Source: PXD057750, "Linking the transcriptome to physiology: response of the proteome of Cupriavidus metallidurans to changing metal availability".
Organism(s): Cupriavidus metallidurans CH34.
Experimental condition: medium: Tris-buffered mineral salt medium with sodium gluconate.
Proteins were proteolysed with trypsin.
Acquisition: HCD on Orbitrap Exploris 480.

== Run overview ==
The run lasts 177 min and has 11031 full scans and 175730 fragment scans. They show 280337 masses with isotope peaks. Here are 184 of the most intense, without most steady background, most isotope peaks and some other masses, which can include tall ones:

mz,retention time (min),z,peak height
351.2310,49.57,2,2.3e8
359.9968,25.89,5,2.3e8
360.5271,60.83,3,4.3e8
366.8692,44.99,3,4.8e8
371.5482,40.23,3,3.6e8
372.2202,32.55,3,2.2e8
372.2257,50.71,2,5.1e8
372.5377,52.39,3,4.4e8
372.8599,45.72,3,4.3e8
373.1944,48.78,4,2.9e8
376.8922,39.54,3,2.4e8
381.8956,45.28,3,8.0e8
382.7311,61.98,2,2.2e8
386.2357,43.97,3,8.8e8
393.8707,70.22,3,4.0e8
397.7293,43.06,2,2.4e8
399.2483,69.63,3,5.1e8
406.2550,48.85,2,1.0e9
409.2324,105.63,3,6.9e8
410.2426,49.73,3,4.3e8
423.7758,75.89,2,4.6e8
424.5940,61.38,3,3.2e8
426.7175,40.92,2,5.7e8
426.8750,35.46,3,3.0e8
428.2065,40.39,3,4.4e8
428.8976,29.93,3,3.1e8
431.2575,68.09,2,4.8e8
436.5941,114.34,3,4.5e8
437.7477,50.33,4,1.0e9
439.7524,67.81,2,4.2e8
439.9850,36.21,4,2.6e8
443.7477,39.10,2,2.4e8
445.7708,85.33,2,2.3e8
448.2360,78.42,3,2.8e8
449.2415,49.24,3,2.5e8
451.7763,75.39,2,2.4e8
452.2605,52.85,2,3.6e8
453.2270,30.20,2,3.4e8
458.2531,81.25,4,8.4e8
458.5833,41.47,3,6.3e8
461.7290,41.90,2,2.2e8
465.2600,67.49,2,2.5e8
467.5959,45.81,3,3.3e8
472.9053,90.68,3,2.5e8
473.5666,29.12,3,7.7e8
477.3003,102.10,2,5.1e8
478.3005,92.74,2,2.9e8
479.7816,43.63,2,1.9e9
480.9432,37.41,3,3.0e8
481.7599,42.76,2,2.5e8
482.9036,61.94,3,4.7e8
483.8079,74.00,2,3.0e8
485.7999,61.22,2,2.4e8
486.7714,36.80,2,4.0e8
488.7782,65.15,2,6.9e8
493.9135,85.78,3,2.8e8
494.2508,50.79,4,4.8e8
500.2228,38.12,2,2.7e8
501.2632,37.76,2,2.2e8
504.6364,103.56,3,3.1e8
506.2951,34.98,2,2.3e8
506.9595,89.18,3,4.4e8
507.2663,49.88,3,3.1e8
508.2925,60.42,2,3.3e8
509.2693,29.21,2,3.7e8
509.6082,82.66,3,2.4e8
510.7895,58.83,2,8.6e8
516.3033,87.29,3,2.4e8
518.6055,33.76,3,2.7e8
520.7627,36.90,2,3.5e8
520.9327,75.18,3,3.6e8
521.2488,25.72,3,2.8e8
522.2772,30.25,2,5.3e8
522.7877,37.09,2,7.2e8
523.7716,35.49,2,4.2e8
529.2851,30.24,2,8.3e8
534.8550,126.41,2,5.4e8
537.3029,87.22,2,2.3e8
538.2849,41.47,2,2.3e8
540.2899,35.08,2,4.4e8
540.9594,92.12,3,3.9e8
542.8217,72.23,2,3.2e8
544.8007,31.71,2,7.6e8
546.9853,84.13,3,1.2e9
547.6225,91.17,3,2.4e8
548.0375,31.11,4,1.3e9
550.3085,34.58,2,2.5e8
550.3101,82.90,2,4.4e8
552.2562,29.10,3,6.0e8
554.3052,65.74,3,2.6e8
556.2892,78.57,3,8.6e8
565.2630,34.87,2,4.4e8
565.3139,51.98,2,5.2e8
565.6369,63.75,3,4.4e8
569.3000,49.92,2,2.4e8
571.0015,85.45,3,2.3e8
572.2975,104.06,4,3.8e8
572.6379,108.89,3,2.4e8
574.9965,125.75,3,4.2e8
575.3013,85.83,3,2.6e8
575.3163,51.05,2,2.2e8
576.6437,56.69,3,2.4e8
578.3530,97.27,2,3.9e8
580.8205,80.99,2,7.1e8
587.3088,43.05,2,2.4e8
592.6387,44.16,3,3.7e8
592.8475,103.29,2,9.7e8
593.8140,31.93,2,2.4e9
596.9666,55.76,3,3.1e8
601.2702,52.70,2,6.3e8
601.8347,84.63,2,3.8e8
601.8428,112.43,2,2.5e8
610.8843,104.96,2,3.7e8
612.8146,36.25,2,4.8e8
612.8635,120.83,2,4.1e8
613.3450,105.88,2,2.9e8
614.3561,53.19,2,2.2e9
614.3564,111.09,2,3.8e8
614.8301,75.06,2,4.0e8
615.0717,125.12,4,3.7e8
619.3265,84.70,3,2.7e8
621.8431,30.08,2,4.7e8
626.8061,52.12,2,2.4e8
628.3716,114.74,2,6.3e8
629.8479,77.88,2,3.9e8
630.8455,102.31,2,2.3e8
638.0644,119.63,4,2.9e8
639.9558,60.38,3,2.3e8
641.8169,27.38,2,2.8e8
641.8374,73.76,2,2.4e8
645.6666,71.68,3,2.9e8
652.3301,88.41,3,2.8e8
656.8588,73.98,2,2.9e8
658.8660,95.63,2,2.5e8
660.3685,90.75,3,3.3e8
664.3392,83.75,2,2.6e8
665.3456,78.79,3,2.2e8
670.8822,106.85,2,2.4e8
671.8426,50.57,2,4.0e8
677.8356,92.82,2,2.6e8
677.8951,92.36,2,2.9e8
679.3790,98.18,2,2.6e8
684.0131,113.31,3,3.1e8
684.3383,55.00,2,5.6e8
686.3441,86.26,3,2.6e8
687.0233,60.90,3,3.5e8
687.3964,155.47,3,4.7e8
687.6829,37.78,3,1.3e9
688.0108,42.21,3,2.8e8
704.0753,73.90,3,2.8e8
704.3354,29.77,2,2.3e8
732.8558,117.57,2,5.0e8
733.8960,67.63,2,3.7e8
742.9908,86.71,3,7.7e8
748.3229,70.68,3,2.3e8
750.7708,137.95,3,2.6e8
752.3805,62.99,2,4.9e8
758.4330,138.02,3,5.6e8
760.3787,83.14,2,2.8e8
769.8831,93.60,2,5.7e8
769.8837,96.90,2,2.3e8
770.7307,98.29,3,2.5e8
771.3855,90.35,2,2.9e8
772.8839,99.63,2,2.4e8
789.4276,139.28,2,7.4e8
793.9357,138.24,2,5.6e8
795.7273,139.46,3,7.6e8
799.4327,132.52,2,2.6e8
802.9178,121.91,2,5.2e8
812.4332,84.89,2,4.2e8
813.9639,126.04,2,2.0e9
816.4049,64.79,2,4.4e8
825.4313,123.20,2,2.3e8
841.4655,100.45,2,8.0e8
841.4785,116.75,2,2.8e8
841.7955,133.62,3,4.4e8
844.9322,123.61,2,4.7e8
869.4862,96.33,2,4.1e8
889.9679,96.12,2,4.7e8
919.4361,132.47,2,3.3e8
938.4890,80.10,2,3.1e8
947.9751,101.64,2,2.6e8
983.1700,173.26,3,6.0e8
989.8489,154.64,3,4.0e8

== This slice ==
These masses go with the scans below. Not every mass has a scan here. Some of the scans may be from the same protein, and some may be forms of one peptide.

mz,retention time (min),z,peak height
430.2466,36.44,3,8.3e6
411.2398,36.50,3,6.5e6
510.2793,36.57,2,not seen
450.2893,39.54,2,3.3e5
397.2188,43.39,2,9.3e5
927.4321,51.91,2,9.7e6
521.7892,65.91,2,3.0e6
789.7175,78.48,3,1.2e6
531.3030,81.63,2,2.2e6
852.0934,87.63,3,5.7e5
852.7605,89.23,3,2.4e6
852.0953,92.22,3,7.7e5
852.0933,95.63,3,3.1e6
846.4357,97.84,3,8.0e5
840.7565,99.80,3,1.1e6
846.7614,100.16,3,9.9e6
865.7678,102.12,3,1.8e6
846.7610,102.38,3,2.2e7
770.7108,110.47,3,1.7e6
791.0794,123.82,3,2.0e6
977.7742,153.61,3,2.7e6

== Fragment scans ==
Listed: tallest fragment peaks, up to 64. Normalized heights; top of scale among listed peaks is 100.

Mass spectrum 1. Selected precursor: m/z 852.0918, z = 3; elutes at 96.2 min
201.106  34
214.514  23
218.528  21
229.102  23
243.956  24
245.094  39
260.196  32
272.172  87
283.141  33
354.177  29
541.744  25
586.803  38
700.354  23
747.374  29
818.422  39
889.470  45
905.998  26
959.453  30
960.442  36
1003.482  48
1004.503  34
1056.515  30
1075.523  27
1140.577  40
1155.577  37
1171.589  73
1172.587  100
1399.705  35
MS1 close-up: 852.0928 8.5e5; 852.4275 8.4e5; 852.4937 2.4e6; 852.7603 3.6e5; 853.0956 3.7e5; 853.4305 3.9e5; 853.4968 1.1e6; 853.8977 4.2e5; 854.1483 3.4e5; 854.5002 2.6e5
Peptide call: VKNGGSGVWGPVPM(ox)PAN(deam)AAVSDADLK (45%); else VKNGGSGVW(ox)GPVPMPAN(deam)AAVSDADLK (30%); else VKN(deam)GGSGVWGPVPM(ox)PANAAVSDADLK (15%)
From: Cytochrome c551/c552 h16_A3570 (Rmet_3424, Q1LHT0)
Marked peaks under the best match: [(260.196, "y2"), (586.803, "y12(2+)"), (747.374, "y7"), (818.422, "y8"), (889.470, "y9"), (1004.503, "y10"), (1075.523, "y11"), (1172.587, "y12")]

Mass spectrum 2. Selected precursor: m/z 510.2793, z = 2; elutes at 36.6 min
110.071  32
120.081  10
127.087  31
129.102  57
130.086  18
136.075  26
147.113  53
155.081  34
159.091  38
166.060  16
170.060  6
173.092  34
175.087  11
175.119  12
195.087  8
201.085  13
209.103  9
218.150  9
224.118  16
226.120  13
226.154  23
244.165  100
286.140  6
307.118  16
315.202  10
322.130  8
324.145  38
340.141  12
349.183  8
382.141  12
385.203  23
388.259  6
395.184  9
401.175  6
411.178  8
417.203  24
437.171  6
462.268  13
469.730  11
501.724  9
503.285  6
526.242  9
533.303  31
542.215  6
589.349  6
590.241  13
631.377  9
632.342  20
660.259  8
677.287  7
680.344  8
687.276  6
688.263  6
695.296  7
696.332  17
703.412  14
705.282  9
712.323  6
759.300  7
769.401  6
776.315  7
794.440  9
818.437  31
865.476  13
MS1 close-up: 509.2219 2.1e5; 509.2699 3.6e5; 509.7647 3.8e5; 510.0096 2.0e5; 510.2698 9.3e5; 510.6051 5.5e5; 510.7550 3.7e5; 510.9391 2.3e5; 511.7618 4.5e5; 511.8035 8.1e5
Peptide call: GPAYKDVAAK (99%)
From: Cytochrome c551/c552 h16_A3570 (Rmet_3424, Q1LHT0)
Marked peaks: [(127.087, "a2"), (129.102, "y1-18"), (130.086, "y1-17"), (136.075, "Y immonium"), (147.113, "y1"), (155.081, "b2"), (218.150, "y2"), (226.120, "b3"), (286.140, "internal-DVA"), (388.259, "y4"), (503.285, "y5"), (631.377, "y6"), (794.440, "y7"), (865.476, "y8")]

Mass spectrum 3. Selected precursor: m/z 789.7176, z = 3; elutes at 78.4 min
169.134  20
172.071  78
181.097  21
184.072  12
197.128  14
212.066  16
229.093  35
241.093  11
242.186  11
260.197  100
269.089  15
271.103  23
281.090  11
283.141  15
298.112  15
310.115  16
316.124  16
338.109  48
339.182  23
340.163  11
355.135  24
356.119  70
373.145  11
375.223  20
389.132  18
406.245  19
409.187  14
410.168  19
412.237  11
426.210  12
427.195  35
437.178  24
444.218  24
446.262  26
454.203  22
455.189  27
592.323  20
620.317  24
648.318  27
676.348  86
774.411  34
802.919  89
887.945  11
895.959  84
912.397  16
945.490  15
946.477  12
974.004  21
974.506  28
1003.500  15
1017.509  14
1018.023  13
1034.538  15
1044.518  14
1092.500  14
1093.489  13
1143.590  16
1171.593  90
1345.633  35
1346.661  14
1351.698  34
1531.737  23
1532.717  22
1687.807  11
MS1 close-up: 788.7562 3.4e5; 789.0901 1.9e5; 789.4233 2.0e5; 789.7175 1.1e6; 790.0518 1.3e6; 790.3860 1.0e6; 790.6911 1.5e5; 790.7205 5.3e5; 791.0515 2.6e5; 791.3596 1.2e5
Peptide call: NGGSGVWGPVPM(cam)PANAAVSDADLK (25%)
From: Cytochrome c551/c552 h16_A3570 (Rmet_3424, Q1LHT0), if the peptide is right
Marked peaks: [(172.071, "b2"), (212.066, "b3-17"), (229.093, "b3"), (242.186, "y2-18"), (260.197, "y2"), (283.141, "internal-PAN"), (298.112, "b4-18"), (316.124, "b4"), (355.135, "b5-18"), (356.119, "b5-17"), (373.145, "b5"), (375.223, "y3"), (389.132, "internal-SDAD"), (446.262, "y4"), (454.203, "b6-18"), (455.189, "b6-17"), (648.318, "y6"), (1003.500, "y10"), (1017.509, "y20-18(2+)"), (1171.593, "y12")]

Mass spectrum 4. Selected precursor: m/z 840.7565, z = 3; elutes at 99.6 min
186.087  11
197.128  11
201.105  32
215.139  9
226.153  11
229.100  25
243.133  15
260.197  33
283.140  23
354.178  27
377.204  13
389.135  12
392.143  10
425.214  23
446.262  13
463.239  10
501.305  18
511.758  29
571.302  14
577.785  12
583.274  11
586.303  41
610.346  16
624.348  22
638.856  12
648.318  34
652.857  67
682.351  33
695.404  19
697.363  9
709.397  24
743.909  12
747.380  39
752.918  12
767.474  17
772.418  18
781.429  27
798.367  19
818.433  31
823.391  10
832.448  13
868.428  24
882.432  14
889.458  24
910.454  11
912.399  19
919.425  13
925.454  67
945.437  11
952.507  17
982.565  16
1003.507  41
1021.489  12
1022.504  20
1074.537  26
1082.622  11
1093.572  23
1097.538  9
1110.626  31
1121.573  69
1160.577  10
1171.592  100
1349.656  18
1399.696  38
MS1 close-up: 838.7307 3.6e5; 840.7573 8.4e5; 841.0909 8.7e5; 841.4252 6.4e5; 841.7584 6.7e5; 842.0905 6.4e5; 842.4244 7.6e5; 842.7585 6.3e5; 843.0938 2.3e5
Peptide call: VKN(-nh3)GGSGVWGPVPMPANAAVSDADLK (65%)
From: Cytochrome c551/c552 h16_A3570 (Rmet_3424, Q1LHT0), if the peptide is right
Marked peaks: [(186.087, "internal-AN"), (197.128, "internal-PV"), (201.105, "internal-PM-28"), (229.100, "internal-PM"), (260.197, "y2"), (283.140, "b7-18(2+)"), (354.178, "internal-PANA"), (425.214, "internal-PANAA"), (446.262, "y4"), (463.239, "b10(2+)"), (511.758, "b11(2+)"), (577.785, "y12-17(2+)"), (583.274, "b7"), (586.303, "y12(2+)"), (648.318, "y6"), (682.351, "b8"), (747.380, "y7"), (818.433, "y8"), (868.428, "b9"), (889.458, "y9"), (925.454, "b10"), (1003.507, "y10"), (1022.504, "b11"), (1074.537, "y11"), (1093.572, "a12"), (1121.573, "b12"), (1171.592, "y12"), (1349.656, "b14"), (1399.696, "y14")]

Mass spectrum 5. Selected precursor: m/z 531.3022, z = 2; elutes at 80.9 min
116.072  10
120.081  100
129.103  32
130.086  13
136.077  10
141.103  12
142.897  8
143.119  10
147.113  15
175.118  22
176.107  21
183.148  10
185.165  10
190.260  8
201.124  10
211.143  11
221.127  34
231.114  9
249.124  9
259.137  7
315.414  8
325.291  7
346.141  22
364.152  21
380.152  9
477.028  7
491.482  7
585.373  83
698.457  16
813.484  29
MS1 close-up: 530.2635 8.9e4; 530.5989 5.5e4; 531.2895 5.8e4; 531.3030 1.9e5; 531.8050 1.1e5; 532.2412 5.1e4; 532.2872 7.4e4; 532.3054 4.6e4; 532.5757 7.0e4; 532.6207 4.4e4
Peptide call: FTDIPLVTR (99%)
From: Exoribonuclease II (RNB)-family protein (Rmet_3056, Q1LIU8)
Marked peaks: [(120.081, "F immonium"), (175.118, "y1"), (183.148, "internal-IP-28"), (201.124, "internal-VT"), (211.143, "internal-IP"), (221.127, "a2"), (231.114, "b2-18"), (249.124, "b2"), (259.137, "y2-17"), (346.141, "b3-18"), (364.152, "b3"), (585.373, "y5"), (698.457, "y6"), (813.484, "y7")]

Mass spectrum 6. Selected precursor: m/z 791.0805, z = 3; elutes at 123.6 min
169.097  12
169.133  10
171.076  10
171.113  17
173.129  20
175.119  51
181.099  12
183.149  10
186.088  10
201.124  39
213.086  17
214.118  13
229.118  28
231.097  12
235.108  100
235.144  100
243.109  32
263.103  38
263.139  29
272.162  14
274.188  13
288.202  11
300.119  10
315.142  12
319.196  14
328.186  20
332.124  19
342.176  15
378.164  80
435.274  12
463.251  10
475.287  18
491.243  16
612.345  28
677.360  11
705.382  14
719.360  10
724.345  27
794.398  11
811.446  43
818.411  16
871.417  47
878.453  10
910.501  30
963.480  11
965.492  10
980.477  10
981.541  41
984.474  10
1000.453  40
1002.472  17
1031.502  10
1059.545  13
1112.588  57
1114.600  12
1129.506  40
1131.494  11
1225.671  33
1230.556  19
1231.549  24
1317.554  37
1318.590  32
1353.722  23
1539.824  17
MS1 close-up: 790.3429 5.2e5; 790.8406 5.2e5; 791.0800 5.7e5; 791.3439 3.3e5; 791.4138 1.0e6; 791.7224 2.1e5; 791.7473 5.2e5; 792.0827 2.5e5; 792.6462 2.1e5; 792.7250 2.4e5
Peptide call: YVDLVNQWQIMAVAQHGVTAK (99%)
From: Exoribonuclease II (RNB)-family protein (Rmet_3056, Q1LIU8)
Marked peaks: [(201.124, "y2-17"), (235.144, "a2"), (263.139, "b2"), (319.196, "y3"), (328.186, "internal-VDL"), (342.176, "internal-VNQ"), (378.164, "b3"), (463.251, "a4"), (475.287, "y5"), (491.243, "b4"), (612.345, "y6"), (677.360, "y13(2+)"), (811.446, "y8"), (910.501, "y9"), (981.541, "y10"), (1112.588, "y11"), (1225.671, "y12"), (1353.722, "y13"), (1539.824, "y14")]

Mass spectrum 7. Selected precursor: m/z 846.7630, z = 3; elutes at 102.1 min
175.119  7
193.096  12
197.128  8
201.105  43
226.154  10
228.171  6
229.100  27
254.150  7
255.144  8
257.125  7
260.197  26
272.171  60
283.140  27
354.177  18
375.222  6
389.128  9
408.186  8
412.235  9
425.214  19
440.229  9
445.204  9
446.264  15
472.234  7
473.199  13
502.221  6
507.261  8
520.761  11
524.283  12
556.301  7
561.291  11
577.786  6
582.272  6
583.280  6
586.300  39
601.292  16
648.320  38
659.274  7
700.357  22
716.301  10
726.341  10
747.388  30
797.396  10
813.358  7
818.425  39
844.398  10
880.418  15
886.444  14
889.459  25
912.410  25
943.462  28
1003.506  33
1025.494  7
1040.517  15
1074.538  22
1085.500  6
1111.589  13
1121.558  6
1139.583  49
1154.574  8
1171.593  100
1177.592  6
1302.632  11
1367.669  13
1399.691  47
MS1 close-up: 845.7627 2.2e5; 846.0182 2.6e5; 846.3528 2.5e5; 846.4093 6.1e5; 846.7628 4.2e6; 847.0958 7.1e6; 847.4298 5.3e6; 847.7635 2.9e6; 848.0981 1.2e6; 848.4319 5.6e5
Peptide call: VKN(deam)GGSGVWGPVPMPANAAVSDADLK (90%)
From: Cytochrome c551/c552 h16_A3570 (Rmet_3424, Q1LHT0)
Marked peaks: [(197.128, "internal-PV"), (201.105, "internal-PM-28"), (228.171, "b2"), (229.100, "internal-PM"), (254.150, "internal-GPV"), (257.125, "internal-ANA"), (260.197, "y2"), (283.140, "internal-PAN"), (354.177, "internal-PANA"), (375.222, "y3"), (389.128, "internal-SDAD"), (425.214, "internal-PANAA"), (440.229, "internal-VWGP"), (446.264, "y4"), (472.234, "b10(2+)"), (520.761, "b11(2+)"), (524.283, "internal-PANAAV"), (561.291, "y5"), (577.786, "y12-17(2+)"), (582.272, "internal-PMPANA"), (583.280, "b7-18"), (586.300, "y12(2+)"), (601.292, "b7"), (648.320, "y6"), (700.357, "b8"), (747.388, "y7"), (818.425, "y8"), (886.444, "b9"), (889.459, "y9"), (943.462, "b10"), (1003.506, "y10"), (1040.517, "b11"), (1074.538, "y11"), (1111.589, "a12"), (1139.583, "b12"), (1154.574, "y12-17"), (1171.593, "y12"), (1302.632, "y13"), (1367.669, "b14"), (1399.691, "y14")]

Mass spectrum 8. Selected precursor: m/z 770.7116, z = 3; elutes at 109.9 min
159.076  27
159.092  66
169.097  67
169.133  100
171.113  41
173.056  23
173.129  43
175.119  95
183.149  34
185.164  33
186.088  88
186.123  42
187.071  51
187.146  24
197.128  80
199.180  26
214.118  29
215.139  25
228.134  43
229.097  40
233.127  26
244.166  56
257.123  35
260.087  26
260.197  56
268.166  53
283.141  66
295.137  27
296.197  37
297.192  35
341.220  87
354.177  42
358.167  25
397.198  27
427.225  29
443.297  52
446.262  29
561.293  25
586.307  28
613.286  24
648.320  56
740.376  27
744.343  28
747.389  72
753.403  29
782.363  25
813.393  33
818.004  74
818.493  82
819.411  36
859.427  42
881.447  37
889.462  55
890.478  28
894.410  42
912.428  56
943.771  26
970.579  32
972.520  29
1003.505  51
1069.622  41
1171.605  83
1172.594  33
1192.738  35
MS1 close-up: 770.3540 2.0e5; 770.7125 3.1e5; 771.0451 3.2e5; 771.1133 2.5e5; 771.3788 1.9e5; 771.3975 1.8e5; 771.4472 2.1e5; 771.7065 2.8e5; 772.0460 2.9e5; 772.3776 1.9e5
Against scan 7, the neutral mass is about 228.15 Da lighter. The peaks in common include that scan's y4, y5, y6, y7, y9, y10, y12 and y12(2+).
Peptide call: NGGSGVWGPVPMPANAAVSDADLK (90%)
From: Cytochrome c551/c552 h16_A3570 (Rmet_3424, Q1LHT0)
Marked peaks: [(159.092, "W immonium"), (229.097, "b3"), (257.123, "internal-ANA"), (260.197, "y2"), (283.141, "internal-PAN"), (354.177, "internal-PANA"), (446.262, "y4"), (561.293, "y5"), (586.307, "y12(2+)"), (648.320, "y6"), (747.389, "y7"), (889.462, "y9"), (894.410, "b10-17"), (1003.505, "y10"), (1171.605, "y12")]

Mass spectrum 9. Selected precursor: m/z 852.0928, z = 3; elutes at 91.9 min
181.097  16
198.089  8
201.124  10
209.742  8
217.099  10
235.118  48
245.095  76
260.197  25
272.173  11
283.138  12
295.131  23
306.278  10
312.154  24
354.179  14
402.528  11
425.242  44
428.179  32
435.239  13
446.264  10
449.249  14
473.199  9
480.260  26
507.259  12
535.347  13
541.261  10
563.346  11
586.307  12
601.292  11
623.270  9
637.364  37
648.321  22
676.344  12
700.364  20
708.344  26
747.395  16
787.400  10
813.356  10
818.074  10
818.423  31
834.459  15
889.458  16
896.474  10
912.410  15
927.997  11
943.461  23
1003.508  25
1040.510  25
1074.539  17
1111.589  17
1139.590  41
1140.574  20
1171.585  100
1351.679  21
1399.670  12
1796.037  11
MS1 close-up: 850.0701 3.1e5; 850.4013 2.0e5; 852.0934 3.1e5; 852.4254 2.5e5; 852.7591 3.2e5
Against scan 7, this peptide measures about 15.99 Da heavier. The peaks in common include that scan's y6, y7, y8, y9, y10, y11, y12 and y12(2+).
Peptide call: VKN(deam)GGSGVWGPVPM(ox)PANAAVSDADLK (90%)
From: Cytochrome c551/c552 h16_A3570 (Rmet_3424, Q1LHT0)
Marked peaks: [(260.197, "y2"), (283.138, "internal-PAN"), (354.179, "internal-PANA"), (446.264, "y4"), (586.307, "y12(2+)"), (601.292, "b7"), (648.321, "y6"), (676.344, "y14-64(2+)"), (700.364, "b8"), (708.344, "y14(2+)"), (747.395, "y7"), (818.423, "y8"), (889.458, "y9"), (943.461, "b10"), (1003.508, "y10"), (1040.510, "b11"), (1074.539, "y11"), (1111.589, "a12"), (1139.590, "b12"), (1171.585, "y12"), (1351.679, "y14-64")]

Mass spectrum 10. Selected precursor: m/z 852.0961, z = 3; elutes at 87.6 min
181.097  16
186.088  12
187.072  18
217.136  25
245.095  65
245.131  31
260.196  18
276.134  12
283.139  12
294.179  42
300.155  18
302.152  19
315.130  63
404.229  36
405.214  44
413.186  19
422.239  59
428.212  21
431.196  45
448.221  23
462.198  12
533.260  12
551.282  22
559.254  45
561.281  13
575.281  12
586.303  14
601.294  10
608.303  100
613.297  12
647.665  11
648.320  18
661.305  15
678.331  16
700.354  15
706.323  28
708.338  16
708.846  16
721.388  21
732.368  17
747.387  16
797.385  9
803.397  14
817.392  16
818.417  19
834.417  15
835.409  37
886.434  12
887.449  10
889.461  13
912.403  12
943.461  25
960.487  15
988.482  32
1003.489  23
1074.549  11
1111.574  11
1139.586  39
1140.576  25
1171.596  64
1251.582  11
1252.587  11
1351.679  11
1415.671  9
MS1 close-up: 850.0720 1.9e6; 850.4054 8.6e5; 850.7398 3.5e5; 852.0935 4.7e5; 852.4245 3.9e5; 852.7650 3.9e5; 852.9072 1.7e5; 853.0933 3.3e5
Same precursor as scan 9, but 4 min earlier. Shared peaks include scan 9's y7, y8, y9, y10, y11, y12, y12(2+) and y14(2+).
Peptide call: VKN(deam)GGSGVWGPVPM(ox)PANAAVSDADLK (80%)
From: Cytochrome c551/c552 h16_A3570 (Rmet_3424, Q1LHT0), if the peptide is right
Marked peaks: [(260.196, "y2"), (283.139, "internal-PAN"), (294.179, "internal-PVP"), (300.155, "internal-ADL"), (413.186, "internal-PM(ox)PA"), (561.281, "y5"), (586.303, "y12(2+)"), (601.294, "b7"), (648.320, "y6"), (700.354, "b8"), (708.338, "y14(2+)"), (747.387, "y7"), (797.385, "y16-18(2+)"), (818.417, "y8"), (886.434, "b9"), (889.461, "y9"), (943.461, "b10"), (988.482, "b21-18(2+)"), (1003.489, "y10"), (1074.549, "y11"), (1139.586, "b12"), (1171.596, "y12"), (1351.679, "y14-64"), (1415.671, "y14")]

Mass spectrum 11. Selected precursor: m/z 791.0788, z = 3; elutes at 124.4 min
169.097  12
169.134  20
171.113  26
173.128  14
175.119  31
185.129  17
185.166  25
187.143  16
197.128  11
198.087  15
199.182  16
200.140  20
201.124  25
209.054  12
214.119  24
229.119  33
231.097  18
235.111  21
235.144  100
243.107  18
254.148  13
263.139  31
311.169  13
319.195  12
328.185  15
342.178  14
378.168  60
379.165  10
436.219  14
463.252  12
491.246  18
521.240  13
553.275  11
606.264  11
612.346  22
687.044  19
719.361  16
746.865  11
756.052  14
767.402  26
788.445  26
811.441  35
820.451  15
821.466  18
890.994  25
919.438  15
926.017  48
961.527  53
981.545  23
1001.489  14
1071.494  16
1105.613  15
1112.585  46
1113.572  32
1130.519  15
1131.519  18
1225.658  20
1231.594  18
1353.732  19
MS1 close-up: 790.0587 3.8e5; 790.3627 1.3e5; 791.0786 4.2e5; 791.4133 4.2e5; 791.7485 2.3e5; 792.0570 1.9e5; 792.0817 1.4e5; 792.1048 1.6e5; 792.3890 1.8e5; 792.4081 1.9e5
Same precursor as scan 6. Recurring here: scan 6's b4, y3, y6, y8, y10, y11, y12 and y13.
Peptide call: YVDLVNQWQIMAVAQHGVTAK (99%)
From: Exoribonuclease II (RNB)-family protein (Rmet_3056, Q1LIU8)
Marked peaks: [(200.140, "y2-18"), (201.124, "y2-17"), (235.144, "a2"), (263.139, "b2"), (319.195, "y3"), (328.185, "internal-VDL"), (342.178, "internal-VNQ"), (378.168, "b3"), (463.252, "a4"), (491.246, "b4"), (612.346, "y6"), (811.441, "y8"), (981.545, "y10"), (1112.585, "y11"), (1225.658, "y12"), (1353.732, "y13")]

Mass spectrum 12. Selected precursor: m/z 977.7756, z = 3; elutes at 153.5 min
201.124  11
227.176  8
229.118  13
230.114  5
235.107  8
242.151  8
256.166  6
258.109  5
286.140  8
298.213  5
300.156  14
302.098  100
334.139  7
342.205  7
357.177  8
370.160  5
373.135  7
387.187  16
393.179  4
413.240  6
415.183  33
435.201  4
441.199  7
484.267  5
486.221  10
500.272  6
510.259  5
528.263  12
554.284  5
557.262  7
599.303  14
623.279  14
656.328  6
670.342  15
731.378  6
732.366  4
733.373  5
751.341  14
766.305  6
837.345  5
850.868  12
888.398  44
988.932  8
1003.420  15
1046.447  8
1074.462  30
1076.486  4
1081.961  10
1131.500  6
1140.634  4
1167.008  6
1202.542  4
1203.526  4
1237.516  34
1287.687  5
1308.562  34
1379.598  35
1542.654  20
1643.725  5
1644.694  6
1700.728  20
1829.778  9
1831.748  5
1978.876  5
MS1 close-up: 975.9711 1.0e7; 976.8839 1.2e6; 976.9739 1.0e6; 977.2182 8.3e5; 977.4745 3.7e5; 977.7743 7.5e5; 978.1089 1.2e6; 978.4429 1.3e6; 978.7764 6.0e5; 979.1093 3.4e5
Peptide call: DADLLAAVADFEGTYAAYADHQSTMER (99%)
From: Exoribonuclease II (RNB)-family protein (Rmet_3056, Q1LIU8)
Marked peaks: [(201.124, "internal-DL-28"), (227.176, "internal-LL"), (229.118, "internal-DL"), (235.107, "internal-YA"), (242.151, "internal-AAV"), (256.166, "internal-LAA"), (286.140, "internal-VAD"), (298.213, "internal-LLA"), (300.156, "internal-ADL"), (302.098, "b3"), (334.139, "internal-ADF"), (357.177, "internal-AVAD"), (387.187, "a4"), (393.179, "internal-GTYA"), (413.240, "internal-ADLL"), (415.183, "b4"), (435.201, "y3"), (500.272, "a5"), (510.259, "b5-18"), (528.263, "b5"), (599.303, "b6"), (623.279, "y5"), (670.342, "b7"), (751.341, "y6"), (850.868, "y15(2+)"), (888.398, "y7"), (988.932, "y17(2+)"), (1003.420, "y8"), (1046.447, "y18(2+)"), (1074.462, "y9"), (1081.961, "y19(2+)"), (1131.500, "y20(2+)"), (1167.008, "y21(2+)"), (1202.542, "y22(2+)"), (1237.516, "y10"), (1308.562, "y11"), (1379.598, "y12"), (1542.654, "y13"), (1643.725, "y14"), (1700.728, "y15"), (1829.778, "y16")]

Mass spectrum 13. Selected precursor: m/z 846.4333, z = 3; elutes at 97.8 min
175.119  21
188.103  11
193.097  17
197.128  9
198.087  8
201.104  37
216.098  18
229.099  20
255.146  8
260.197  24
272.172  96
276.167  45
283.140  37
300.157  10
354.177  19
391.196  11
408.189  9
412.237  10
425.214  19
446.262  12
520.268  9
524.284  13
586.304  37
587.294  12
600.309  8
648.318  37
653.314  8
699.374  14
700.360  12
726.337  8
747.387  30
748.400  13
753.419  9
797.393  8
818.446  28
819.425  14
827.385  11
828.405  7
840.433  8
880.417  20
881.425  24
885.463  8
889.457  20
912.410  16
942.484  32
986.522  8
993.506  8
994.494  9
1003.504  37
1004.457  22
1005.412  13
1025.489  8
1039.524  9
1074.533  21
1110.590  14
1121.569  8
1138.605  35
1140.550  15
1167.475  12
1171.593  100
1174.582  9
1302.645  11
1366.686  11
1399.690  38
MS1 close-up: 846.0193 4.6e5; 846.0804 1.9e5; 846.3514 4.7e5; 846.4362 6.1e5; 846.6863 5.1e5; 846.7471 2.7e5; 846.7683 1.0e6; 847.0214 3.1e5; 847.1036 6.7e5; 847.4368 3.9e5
Relative to scan 7, the neutral mass is about 0.99 Da lighter. Recurring here: scan 7's y7, y9, y10, y11, y12, y12(2+), y13 and y14. Moved by the same mass: scan 7's b7 to 600.309, b8 to 699.374, b9 to 885.463, b10 to 942.484, b11 to 1039.524.
Peptide call: VKNGGSGVWGPVPMPANAAVSDADLK (99%)
From: Cytochrome c551/c552 h16_A3570 (Rmet_3424, Q1LHT0)
Marked peaks: [(197.128, "internal-PV"), (201.104, "internal-PM-28"), (229.099, "internal-PM"), (260.197, "y2"), (283.140, "internal-PAN"), (300.157, "internal-ADL"), (354.177, "internal-PANA"), (425.214, "internal-PANAA"), (446.262, "y4"), (520.268, "b11(2+)"), (524.284, "internal-PANAAV"), (586.304, "y12(2+)"), (600.309, "b7"), (648.318, "y6"), (699.374, "b8"), (700.360, "y14(2+)"), (747.387, "y7"), (840.433, "precursor-18(3+)"), (885.463, "b9"), (889.457, "y9"), (942.484, "b10"), (1003.504, "y10"), (1039.524, "b11"), (1074.533, "y11"), (1121.569, "b12-17"), (1138.605, "b12"), (1171.593, "y12"), (1302.645, "y13"), (1366.686, "b14"), (1399.690, "y14")]

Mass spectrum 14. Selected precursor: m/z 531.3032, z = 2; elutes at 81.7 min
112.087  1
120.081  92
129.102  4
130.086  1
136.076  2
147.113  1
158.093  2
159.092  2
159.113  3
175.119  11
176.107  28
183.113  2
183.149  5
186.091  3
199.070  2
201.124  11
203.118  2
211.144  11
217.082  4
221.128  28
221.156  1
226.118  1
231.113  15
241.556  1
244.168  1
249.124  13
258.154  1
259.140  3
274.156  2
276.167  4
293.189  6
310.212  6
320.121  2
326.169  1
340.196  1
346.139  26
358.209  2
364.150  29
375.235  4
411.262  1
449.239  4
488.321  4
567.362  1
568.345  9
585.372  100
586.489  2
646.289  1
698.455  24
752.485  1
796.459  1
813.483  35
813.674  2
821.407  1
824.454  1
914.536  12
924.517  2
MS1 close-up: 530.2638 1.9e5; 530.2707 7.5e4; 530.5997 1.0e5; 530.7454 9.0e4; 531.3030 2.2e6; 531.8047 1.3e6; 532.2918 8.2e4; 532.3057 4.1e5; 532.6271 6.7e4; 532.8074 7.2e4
The same precursor as scan 5. Shared peaks include scan 5's b2, b3, y1, y5, y6 and y7.
Peptide call: FTDIPLVTR (99%)
From: Exoribonuclease II (RNB)-family protein (Rmet_3056, Q1LIU8)
Marked peaks: [(112.087, "R-17 immonium"), (120.081, "F immonium"), (158.093, "y1-17"), (175.119, "y1"), (183.113, "internal-VT-18"), (183.149, "internal-IP-28"), (199.070, "internal-TD-18"), (201.124, "internal-VT"), (211.144, "internal-IP"), (217.082, "internal-TD"), (221.128, "a2"), (231.113, "b2-18"), (249.124, "b2"), (258.154, "y2-18"), (259.140, "y2-17"), (276.167, "y2"), (293.189, "y5(2+)"), (310.212, "internal-PLV"), (326.169, "internal-DIP"), (346.139, "b3-18"), (358.209, "y3-17"), (364.150, "b3"), (375.235, "y3"), (411.262, "internal-PLVT"), (488.321, "y4"), (567.362, "y5-18"), (568.345, "y5-17"), (585.372, "y5"), (698.455, "y6"), (796.459, "y7-17"), (813.483, "y7"), (914.536, "y8")]

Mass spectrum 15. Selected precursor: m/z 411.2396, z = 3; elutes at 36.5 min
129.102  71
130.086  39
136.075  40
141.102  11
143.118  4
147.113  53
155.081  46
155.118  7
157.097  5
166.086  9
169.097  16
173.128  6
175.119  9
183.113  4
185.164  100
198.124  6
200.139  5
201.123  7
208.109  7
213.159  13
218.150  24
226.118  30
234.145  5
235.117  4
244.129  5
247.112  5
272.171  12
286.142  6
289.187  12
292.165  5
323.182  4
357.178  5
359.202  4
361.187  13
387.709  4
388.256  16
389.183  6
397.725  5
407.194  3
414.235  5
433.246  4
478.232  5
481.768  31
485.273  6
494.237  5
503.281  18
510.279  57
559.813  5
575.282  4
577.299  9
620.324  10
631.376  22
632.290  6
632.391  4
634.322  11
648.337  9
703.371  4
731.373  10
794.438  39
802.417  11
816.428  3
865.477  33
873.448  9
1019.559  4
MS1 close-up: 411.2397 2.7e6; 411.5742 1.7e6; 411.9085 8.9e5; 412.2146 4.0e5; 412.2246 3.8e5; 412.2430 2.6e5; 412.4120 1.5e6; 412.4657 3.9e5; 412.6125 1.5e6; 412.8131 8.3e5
Relative to scan 2, this peptide measures about 212.15 Da heavier. Recurring here: scan 2's y1, y2, y4, y5, y6, y7 and y8.
Peptide call: LVGPAYKDVAAK (99%)
From: Cytochrome c551/c552 h16_A3570 (Rmet_3424, Q1LHT0)
Marked peaks: [(129.102, "y1-18"), (130.086, "y1-17"), (136.075, "Y immonium"), (141.102, "internal-PA-28"), (147.113, "y1"), (155.081, "internal-GP"), (157.097, "internal-VG"), (169.097, "internal-PA"), (185.164, "a2"), (200.139, "y2-18"), (201.123, "y2-17"), (213.159, "b2"), (218.150, "y2"), (226.118, "internal-GPA"), (244.129, "internal-KD"), (286.142, "internal-DVA"), (289.187, "y3"), (292.165, "internal-YK"), (357.178, "internal-DVAA"), (388.256, "y4"), (389.183, "internal-GPAY"), (397.725, "y7(2+)"), (407.194, "internal-YKD"), (414.235, "internal-KDVA"), (433.246, "y8(2+)"), (478.232, "internal-AYKD"), (481.768, "y9(2+)"), (485.273, "y5-18"), (503.281, "y5"), (510.279, "y10(2+)"), (559.813, "y11(2+)"), (575.282, "internal-PAYKD"), (631.376, "y6"), (794.438, "y7"), (865.477, "y8"), (1019.559, "y10")]

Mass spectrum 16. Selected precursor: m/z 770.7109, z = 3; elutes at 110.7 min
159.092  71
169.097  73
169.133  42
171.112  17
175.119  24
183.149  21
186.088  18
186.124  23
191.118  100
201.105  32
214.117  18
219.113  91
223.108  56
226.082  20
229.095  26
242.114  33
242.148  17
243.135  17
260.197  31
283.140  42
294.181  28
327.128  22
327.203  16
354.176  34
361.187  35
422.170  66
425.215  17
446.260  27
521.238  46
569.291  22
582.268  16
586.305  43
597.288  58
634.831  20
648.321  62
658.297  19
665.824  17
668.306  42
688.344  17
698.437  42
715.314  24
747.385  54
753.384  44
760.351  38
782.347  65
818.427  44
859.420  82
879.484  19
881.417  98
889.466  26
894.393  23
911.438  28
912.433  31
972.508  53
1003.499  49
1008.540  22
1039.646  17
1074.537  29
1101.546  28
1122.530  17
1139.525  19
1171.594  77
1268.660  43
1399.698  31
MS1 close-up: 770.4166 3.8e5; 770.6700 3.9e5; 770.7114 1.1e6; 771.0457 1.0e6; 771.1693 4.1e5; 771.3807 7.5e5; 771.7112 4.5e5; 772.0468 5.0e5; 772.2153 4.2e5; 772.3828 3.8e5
The same precursor as scan 8. Shared peaks include that scan's y2, y4, y6, y7, y9, y10, y12 and y12(2+).
Peptide call: NGGSGVWGPVPMPANAAVSDADLK (99%)
From: Cytochrome c551/c552 h16_A3570 (Rmet_3424, Q1LHT0)
Marked peaks: [(159.092, "W immonium"), (229.095, "b3"), (242.148, "internal-AAV"), (260.197, "y2"), (283.140, "internal-PAN"), (294.181, "internal-PVP"), (354.176, "internal-PANA"), (425.215, "internal-PANAA"), (446.260, "y4"), (582.268, "internal-PMPANA"), (586.305, "y12(2+)"), (648.321, "y6"), (658.297, "b7"), (715.314, "b8"), (747.385, "y7"), (818.427, "y8"), (889.466, "y9"), (894.393, "b10-17"), (911.438, "b10"), (912.433, "b10 13C"), (1003.499, "y10"), (1074.537, "y11"), (1139.525, "b12"), (1171.594, "y12"), (1399.698, "y14")]

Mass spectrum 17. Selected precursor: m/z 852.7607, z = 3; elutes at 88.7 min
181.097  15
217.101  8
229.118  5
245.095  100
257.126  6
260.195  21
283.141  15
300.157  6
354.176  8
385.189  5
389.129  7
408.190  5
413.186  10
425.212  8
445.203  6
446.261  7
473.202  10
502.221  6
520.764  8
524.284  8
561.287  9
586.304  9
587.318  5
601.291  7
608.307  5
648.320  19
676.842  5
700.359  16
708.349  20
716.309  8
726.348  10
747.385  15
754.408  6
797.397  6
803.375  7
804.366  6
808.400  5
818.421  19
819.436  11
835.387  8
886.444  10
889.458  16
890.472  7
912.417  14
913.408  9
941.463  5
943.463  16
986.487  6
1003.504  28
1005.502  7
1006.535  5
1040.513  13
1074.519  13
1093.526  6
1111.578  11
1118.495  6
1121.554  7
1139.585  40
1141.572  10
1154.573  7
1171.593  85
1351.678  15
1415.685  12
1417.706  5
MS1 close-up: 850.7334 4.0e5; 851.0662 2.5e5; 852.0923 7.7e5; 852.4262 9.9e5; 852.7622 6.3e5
Peptide call: VKN(deam)GGSGVWGPVPM(ox)PANAAVSDADLK picked at isotope +2 (90%)
From: Cytochrome c551/c552 h16_A3570 (Rmet_3424, Q1LHT0)
Marked peaks: [(217.101, "internal-PM(ox)-28"), (229.118, "internal-DL"), (245.095, "internal-PM(ox)"), (257.126, "internal-ANA"), (260.195, "y2"), (283.141, "internal-PAN"), (300.157, "internal-ADL"), (354.176, "internal-PANA"), (389.129, "internal-SDAD"), (413.186, "internal-PM(ox)PA"), (425.212, "internal-PANAA"), (446.261, "y4"), (520.764, "b11(2+)"), (524.284, "internal-PANAAV"), (561.287, "y5"), (586.304, "y12(2+)"), (601.291, "b7"), (648.320, "y6"), (700.359, "b8"), (708.349, "y14(2+)"), (747.385, "y7"), (797.397, "y16-18(2+)"), (818.421, "y8"), (886.444, "b9"), (889.458, "y9"), (943.463, "b10"), (986.487, "y10-17"), (1003.504, "y10"), (1040.513, "b11"), (1121.554, "b12-18"), (1139.585, "b12"), (1154.573, "y12-17"), (1171.593, "y12"), (1351.678, "y14-64"), (1415.685, "y14")]

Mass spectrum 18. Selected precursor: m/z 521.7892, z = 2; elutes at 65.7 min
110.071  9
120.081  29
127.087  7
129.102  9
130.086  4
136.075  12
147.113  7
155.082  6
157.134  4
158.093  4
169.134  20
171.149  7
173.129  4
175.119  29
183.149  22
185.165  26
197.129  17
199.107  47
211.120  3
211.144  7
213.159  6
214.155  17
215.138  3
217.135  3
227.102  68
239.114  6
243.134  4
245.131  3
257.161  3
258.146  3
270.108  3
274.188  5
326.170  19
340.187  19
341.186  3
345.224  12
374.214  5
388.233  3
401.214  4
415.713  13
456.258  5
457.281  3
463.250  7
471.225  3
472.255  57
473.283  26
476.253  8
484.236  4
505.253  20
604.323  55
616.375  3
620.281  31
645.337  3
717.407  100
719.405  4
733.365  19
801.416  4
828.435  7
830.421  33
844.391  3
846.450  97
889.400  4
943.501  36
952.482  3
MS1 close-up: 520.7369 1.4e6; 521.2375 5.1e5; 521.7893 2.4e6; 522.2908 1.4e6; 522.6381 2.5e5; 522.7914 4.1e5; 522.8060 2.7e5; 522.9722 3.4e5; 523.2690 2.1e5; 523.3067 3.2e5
Peptide call: VPELMQAVR (99%)
From: Exoribonuclease II (RNB)-family protein (Rmet_3056, Q1LIU8)
Marked peaks: [(158.093, "y1-17"), (169.134, "a2"), (175.119, "y1"), (197.129, "b2"), (199.107, "internal-PE-28"), (215.138, "internal-EL-28"), (217.135, "internal-LM-28"), (227.102, "internal-PE"), (243.134, "internal-EL"), (245.131, "internal-LM"), (257.161, "y2-17"), (274.188, "y2"), (326.170, "b3"), (340.187, "internal-PEL"), (345.224, "y3"), (456.258, "y4-17"), (463.250, "y8-18(2+)"), (471.225, "internal-PELM"), (472.255, "y8(2+)"), (473.283, "y4"), (604.323, "y5"), (717.407, "y6"), (828.435, "y7-18"), (846.450, "y7"), (943.501, "y8")]

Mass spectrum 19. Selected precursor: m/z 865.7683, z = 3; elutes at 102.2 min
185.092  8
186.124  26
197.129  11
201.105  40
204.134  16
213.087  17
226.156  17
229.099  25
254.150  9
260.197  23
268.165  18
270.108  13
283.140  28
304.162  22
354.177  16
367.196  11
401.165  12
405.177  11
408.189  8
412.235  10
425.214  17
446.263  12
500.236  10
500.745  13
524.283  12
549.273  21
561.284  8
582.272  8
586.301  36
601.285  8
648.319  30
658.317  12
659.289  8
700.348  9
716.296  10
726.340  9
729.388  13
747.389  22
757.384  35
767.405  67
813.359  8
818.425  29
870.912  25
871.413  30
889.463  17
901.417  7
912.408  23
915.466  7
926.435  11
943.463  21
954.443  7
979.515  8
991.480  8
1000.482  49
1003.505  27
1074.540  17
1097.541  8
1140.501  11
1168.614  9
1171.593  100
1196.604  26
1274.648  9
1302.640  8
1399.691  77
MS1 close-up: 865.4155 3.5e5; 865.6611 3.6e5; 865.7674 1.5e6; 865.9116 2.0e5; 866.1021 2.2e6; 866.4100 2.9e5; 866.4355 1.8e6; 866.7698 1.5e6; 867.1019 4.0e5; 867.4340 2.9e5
Against scan 13, the neutral mass is about 58.01 Da heavier. Recurring here: scan 13's y9, y10, y11, y12, y12(2+), y13, y14 and y14(2+). Moved by the same mass: that scan's b7 to 658.317, b8 to 757.384, b9 to 943.463, b10 to 1000.482, b11 to 1097.541.
Peptide call: VK(cm)NGGSGVWGPVPMPANAAVSDADLK (65%)
From: Cytochrome c551/c552 h16_A3570 (Rmet_3424, Q1LHT0), if the peptide is right
Marked peaks: [(197.129, "internal-PV"), (201.105, "internal-PM-28"), (229.099, "internal-PM"), (254.150, "internal-GPV"), (260.197, "y2"), (268.165, "b2-18"), (283.140, "internal-PAN"), (354.177, "internal-PANA"), (425.214, "internal-PANAA"), (446.263, "y4"), (500.745, "b10(2+)"), (524.283, "internal-PANAAV"), (549.273, "b11(2+)"), (561.284, "y5"), (582.272, "internal-PMPANA"), (586.301, "y12(2+)"), (648.319, "y6"), (658.317, "b7"), (700.348, "y14(2+)"), (729.388, "a8"), (747.389, "y7"), (757.384, "b8"), (818.425, "y8"), (889.463, "y9"), (915.466, "a9"), (926.435, "b9-17"), (943.463, "b9"), (1000.482, "b10"), (1003.505, "y10"), (1074.540, "y11"), (1097.541, "b11"), (1168.614, "a12"), (1171.593, "y12"), (1196.604, "b12"), (1302.640, "y13"), (1399.691, "y14")]

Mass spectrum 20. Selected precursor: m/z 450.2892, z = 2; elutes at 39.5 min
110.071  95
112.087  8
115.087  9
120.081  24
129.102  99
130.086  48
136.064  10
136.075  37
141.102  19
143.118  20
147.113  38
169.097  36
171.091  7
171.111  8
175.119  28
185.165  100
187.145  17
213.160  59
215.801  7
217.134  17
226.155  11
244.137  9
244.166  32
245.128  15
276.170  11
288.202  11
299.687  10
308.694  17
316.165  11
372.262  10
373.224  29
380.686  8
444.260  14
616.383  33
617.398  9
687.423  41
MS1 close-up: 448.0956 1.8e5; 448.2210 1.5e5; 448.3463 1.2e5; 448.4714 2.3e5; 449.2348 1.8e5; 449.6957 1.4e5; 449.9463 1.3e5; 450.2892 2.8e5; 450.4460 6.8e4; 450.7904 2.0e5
Peptide call: LVAPFKPK (85%)
From: Exoribonuclease II (RNB)-family protein (Rmet_3056, Q1LIU8)
Marked peaks: [(120.081, "F immonium"), (129.102, "y1-18"), (130.086, "y1-17"), (141.102, "internal-AP-28"), (147.113, "y1"), (169.097, "internal-AP"), (185.165, "a2"), (213.160, "b2"), (217.134, "internal-PF-28"), (226.155, "y2-18"), (244.166, "y2"), (245.128, "internal-PF"), (276.170, "internal-FK"), (308.694, "y5(2+)"), (316.165, "internal-APF"), (372.262, "y3"), (373.224, "internal-PFK"), (444.260, "internal-APFK"), (616.383, "y5"), (687.423, "y6")]

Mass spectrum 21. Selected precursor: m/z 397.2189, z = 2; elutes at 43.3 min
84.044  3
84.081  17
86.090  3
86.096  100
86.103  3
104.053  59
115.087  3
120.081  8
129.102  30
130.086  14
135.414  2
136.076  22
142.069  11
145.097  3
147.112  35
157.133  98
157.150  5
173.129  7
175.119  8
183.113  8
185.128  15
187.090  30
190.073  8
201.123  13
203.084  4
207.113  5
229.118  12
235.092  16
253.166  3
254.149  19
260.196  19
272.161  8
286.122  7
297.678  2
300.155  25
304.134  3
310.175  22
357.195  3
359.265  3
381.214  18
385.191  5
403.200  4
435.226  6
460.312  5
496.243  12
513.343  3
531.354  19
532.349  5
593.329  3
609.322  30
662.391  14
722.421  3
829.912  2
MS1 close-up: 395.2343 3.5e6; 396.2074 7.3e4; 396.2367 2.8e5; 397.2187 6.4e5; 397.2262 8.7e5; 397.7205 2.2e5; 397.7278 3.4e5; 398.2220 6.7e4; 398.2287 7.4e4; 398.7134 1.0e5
Peptide call: MMATVLK (98%)
From: Exoribonuclease II (RNB)-family protein (Rmet_3056, Q1LIU8)
Marked peaks: [(84.081, "K-17 immonium"), (86.096, "L/I immonium"), (104.053, "M immonium"), (129.102, "y1-18"), (130.086, "y1-17"), (147.112, "y1"), (235.092, "a2"), (254.149, "internal-ATV-18"), (260.196, "y2"), (272.161, "internal-ATV"), (286.122, "internal-MAT-18"), (304.134, "internal-MAT"), (359.265, "y3"), (403.200, "internal-MATV"), (460.312, "y4"), (513.343, "y5-18"), (531.354, "y5"), (662.391, "y6")]

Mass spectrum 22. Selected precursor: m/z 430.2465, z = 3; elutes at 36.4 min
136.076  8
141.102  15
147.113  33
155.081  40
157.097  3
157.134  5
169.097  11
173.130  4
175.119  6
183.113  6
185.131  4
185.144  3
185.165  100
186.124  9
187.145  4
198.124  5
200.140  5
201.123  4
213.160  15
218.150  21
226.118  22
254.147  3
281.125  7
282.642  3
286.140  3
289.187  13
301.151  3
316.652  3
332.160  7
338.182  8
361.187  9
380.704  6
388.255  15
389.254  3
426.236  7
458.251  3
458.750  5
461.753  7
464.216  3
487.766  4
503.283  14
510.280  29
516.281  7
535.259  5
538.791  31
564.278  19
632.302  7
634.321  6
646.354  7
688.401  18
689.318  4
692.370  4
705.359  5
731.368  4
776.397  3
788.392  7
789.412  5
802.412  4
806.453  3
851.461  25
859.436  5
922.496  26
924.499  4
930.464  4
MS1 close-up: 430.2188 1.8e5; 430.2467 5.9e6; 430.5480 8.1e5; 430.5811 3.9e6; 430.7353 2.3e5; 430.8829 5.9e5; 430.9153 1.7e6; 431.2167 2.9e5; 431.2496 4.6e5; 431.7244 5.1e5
Against scan 15, the neutral mass is about 57.02 Da heavier. Shared peaks include scan 15's b2, y1, y2, y3, y4 and y5. Moved by the same mass, divided by the ion's charge: that scan's y6 to 688.401, y7 to 851.461, y7(2+) to 426.236, y8 to 922.496, y8(2+) to 461.753.
Peptide call: LVGPAYK(cam)DVAAK (90%)
From: Cytochrome c551/c552 h16_A3570 (Rmet_3424, Q1LHT0)
Marked peaks: [(136.076, "Y immonium"), (141.102, "internal-PA-28"), (147.113, "y1"), (155.081, "internal-GP"), (157.097, "internal-VG"), (169.097, "internal-PA"), (185.165, "a2"), (200.140, "y2-18"), (201.123, "y2-17"), (213.160, "b2"), (218.150, "y2"), (226.118, "internal-GPA"), (254.147, "internal-VGP"), (286.140, "internal-DVA"), (289.187, "y3"), (301.151, "internal-K(cam)D"), (332.160, "internal-PAY"), (388.255, "y4"), (426.236, "y7(2+)"), (461.753, "y8(2+)"), (464.216, "internal-YK(cam)D"), (503.283, "y5"), (510.280, "y9(2+)"), (538.791, "y10(2+)"), (632.302, "internal-PAYK(cam)D"), (688.401, "y6"), (731.368, "internal-PAYK(cam)DV"), (851.461, "y7"), (922.496, "y8")]

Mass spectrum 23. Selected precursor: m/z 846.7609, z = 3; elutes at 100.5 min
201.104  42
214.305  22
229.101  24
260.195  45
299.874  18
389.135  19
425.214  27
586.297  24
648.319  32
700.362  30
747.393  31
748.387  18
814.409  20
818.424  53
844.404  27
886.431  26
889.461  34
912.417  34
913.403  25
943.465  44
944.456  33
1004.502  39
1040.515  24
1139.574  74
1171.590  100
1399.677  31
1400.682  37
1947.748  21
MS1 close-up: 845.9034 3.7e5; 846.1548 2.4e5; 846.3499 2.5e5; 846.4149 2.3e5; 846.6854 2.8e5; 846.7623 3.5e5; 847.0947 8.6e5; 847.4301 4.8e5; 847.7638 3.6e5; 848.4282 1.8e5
Same precursor as scan 7, but 2 min earlier. Shared peaks include scan 7's y2, y6, y7, y8, y9, y12, y12(2+) and y14.
Peptide call: VKN(deam)GGSGVWGPVPMPANAAVSDADLK (80%)
From: Cytochrome c551/c552 h16_A3570 (Rmet_3424, Q1LHT0), if the peptide is right
Marked peaks: [(201.104, "internal-PM-28"), (229.101, "internal-PM"), (260.195, "y2"), (425.214, "internal-PANAA"), (586.297, "y12(2+)"), (648.319, "y6"), (700.362, "b8"), (747.393, "y7"), (818.424, "y8"), (886.431, "b9"), (889.461, "y9"), (943.465, "b10"), (1040.515, "b11"), (1139.574, "b12"), (1171.590, "y12"), (1399.677, "y14"), (1400.682, "y14 13C")]

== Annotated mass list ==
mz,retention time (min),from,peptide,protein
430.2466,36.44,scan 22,LVGPAYK(cam)DVAAK,Cytochrome c551/c552 h16_A3570 (Q1LHT0)
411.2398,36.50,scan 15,LVGPAYKDVAAK,Cytochrome c551/c552 h16_A3570 (Q1LHT0)
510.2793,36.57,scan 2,GPAYKDVAAK,Cytochrome c551/c552 h16_A3570 (Q1LHT0)
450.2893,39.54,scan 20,LVAPFKPK,Exoribonuclease II (RNB)-family protein (Q1LIU8)
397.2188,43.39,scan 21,MMATVLK,Exoribonuclease II (RNB)-family protein (Q1LIU8)
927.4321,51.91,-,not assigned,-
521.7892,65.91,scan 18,VPELMQAVR,Exoribonuclease II (RNB)-family protein (Q1LIU8)
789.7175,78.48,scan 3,NGGSGVWGPVPM(cam)PANAAVSDADLK (only a guess),"Cytochrome c551/c552 h16_A3570 (Q1LHT0), if the peptide is right"
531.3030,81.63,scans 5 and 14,FTDIPLVTR,Exoribonuclease II (RNB)-family protein (Q1LIU8)
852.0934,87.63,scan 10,VKN(deam)GGSGVWGPVPM(ox)PANAAVSDADLK (uncertain),"Cytochrome c551/c552 h16_A3570 (Q1LHT0), if the peptide is right"
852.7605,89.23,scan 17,VKN(deam)GGSGVWGPVPM(ox)PANAAVSDADLK picked at isotope +2,Cytochrome c551/c552 h16_A3570 (Q1LHT0)
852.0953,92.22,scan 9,VKN(deam)GGSGVWGPVPM(ox)PANAAVSDADLK,Cytochrome c551/c552 h16_A3570 (Q1LHT0)
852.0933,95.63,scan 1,VKNGGSGVWGPVPM(ox)PAN(deam)AAVSDADLK (site uncertain),Cytochrome c551/c552 h16_A3570 (Q1LHT0)
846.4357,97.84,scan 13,VKNGGSGVWGPVPMPANAAVSDADLK,Cytochrome c551/c552 h16_A3570 (Q1LHT0)
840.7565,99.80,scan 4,VKN(-nh3)GGSGVWGPVPMPANAAVSDADLK (uncertain),"Cytochrome c551/c552 h16_A3570 (Q1LHT0), if the peptide is right"
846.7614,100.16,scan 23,VKN(deam)GGSGVWGPVPMPANAAVSDADLK (uncertain),"Cytochrome c551/c552 h16_A3570 (Q1LHT0), if the peptide is right"
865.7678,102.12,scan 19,VK(cm)NGGSGVWGPVPMPANAAVSDADLK (uncertain),"Cytochrome c551/c552 h16_A3570 (Q1LHT0), if the peptide is right"
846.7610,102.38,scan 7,VKN(deam)GGSGVWGPVPMPANAAVSDADLK,Cytochrome c551/c552 h16_A3570 (Q1LHT0)
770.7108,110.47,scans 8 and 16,NGGSGVWGPVPMPANAAVSDADLK,Cytochrome c551/c552 h16_A3570 (Q1LHT0)
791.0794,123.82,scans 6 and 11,YVDLVNQWQIMAVAQHGVTAK,Exoribonuclease II (RNB)-family protein (Q1LIU8)
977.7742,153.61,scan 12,DADLLAAVADFEGTYAAYADHQSTMER,Exoribonuclease II (RNB)-family protein (Q1LIU8)

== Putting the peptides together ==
- Scans 1, 2, 7, 8, 9, 13, 15, 16, 17 and 22: 4 peptides of Cytochrome c551/c552 h16_A3570 (Rmet_3424, Q1LHT0). These scans cover residues 44-55 and 70-95 of its 108 residues. Scans 3, 4, 10, 19 and 23 may belong here too.
- Scans 5, 6, 11, 12, 14, 18, 20 and 21: 6 peptides of Exoribonuclease II (RNB)-family protein (Rmet_3056, Q1LIU8). These scans cover residues 510-565, 580-586 and 592-609 of its 712 residues.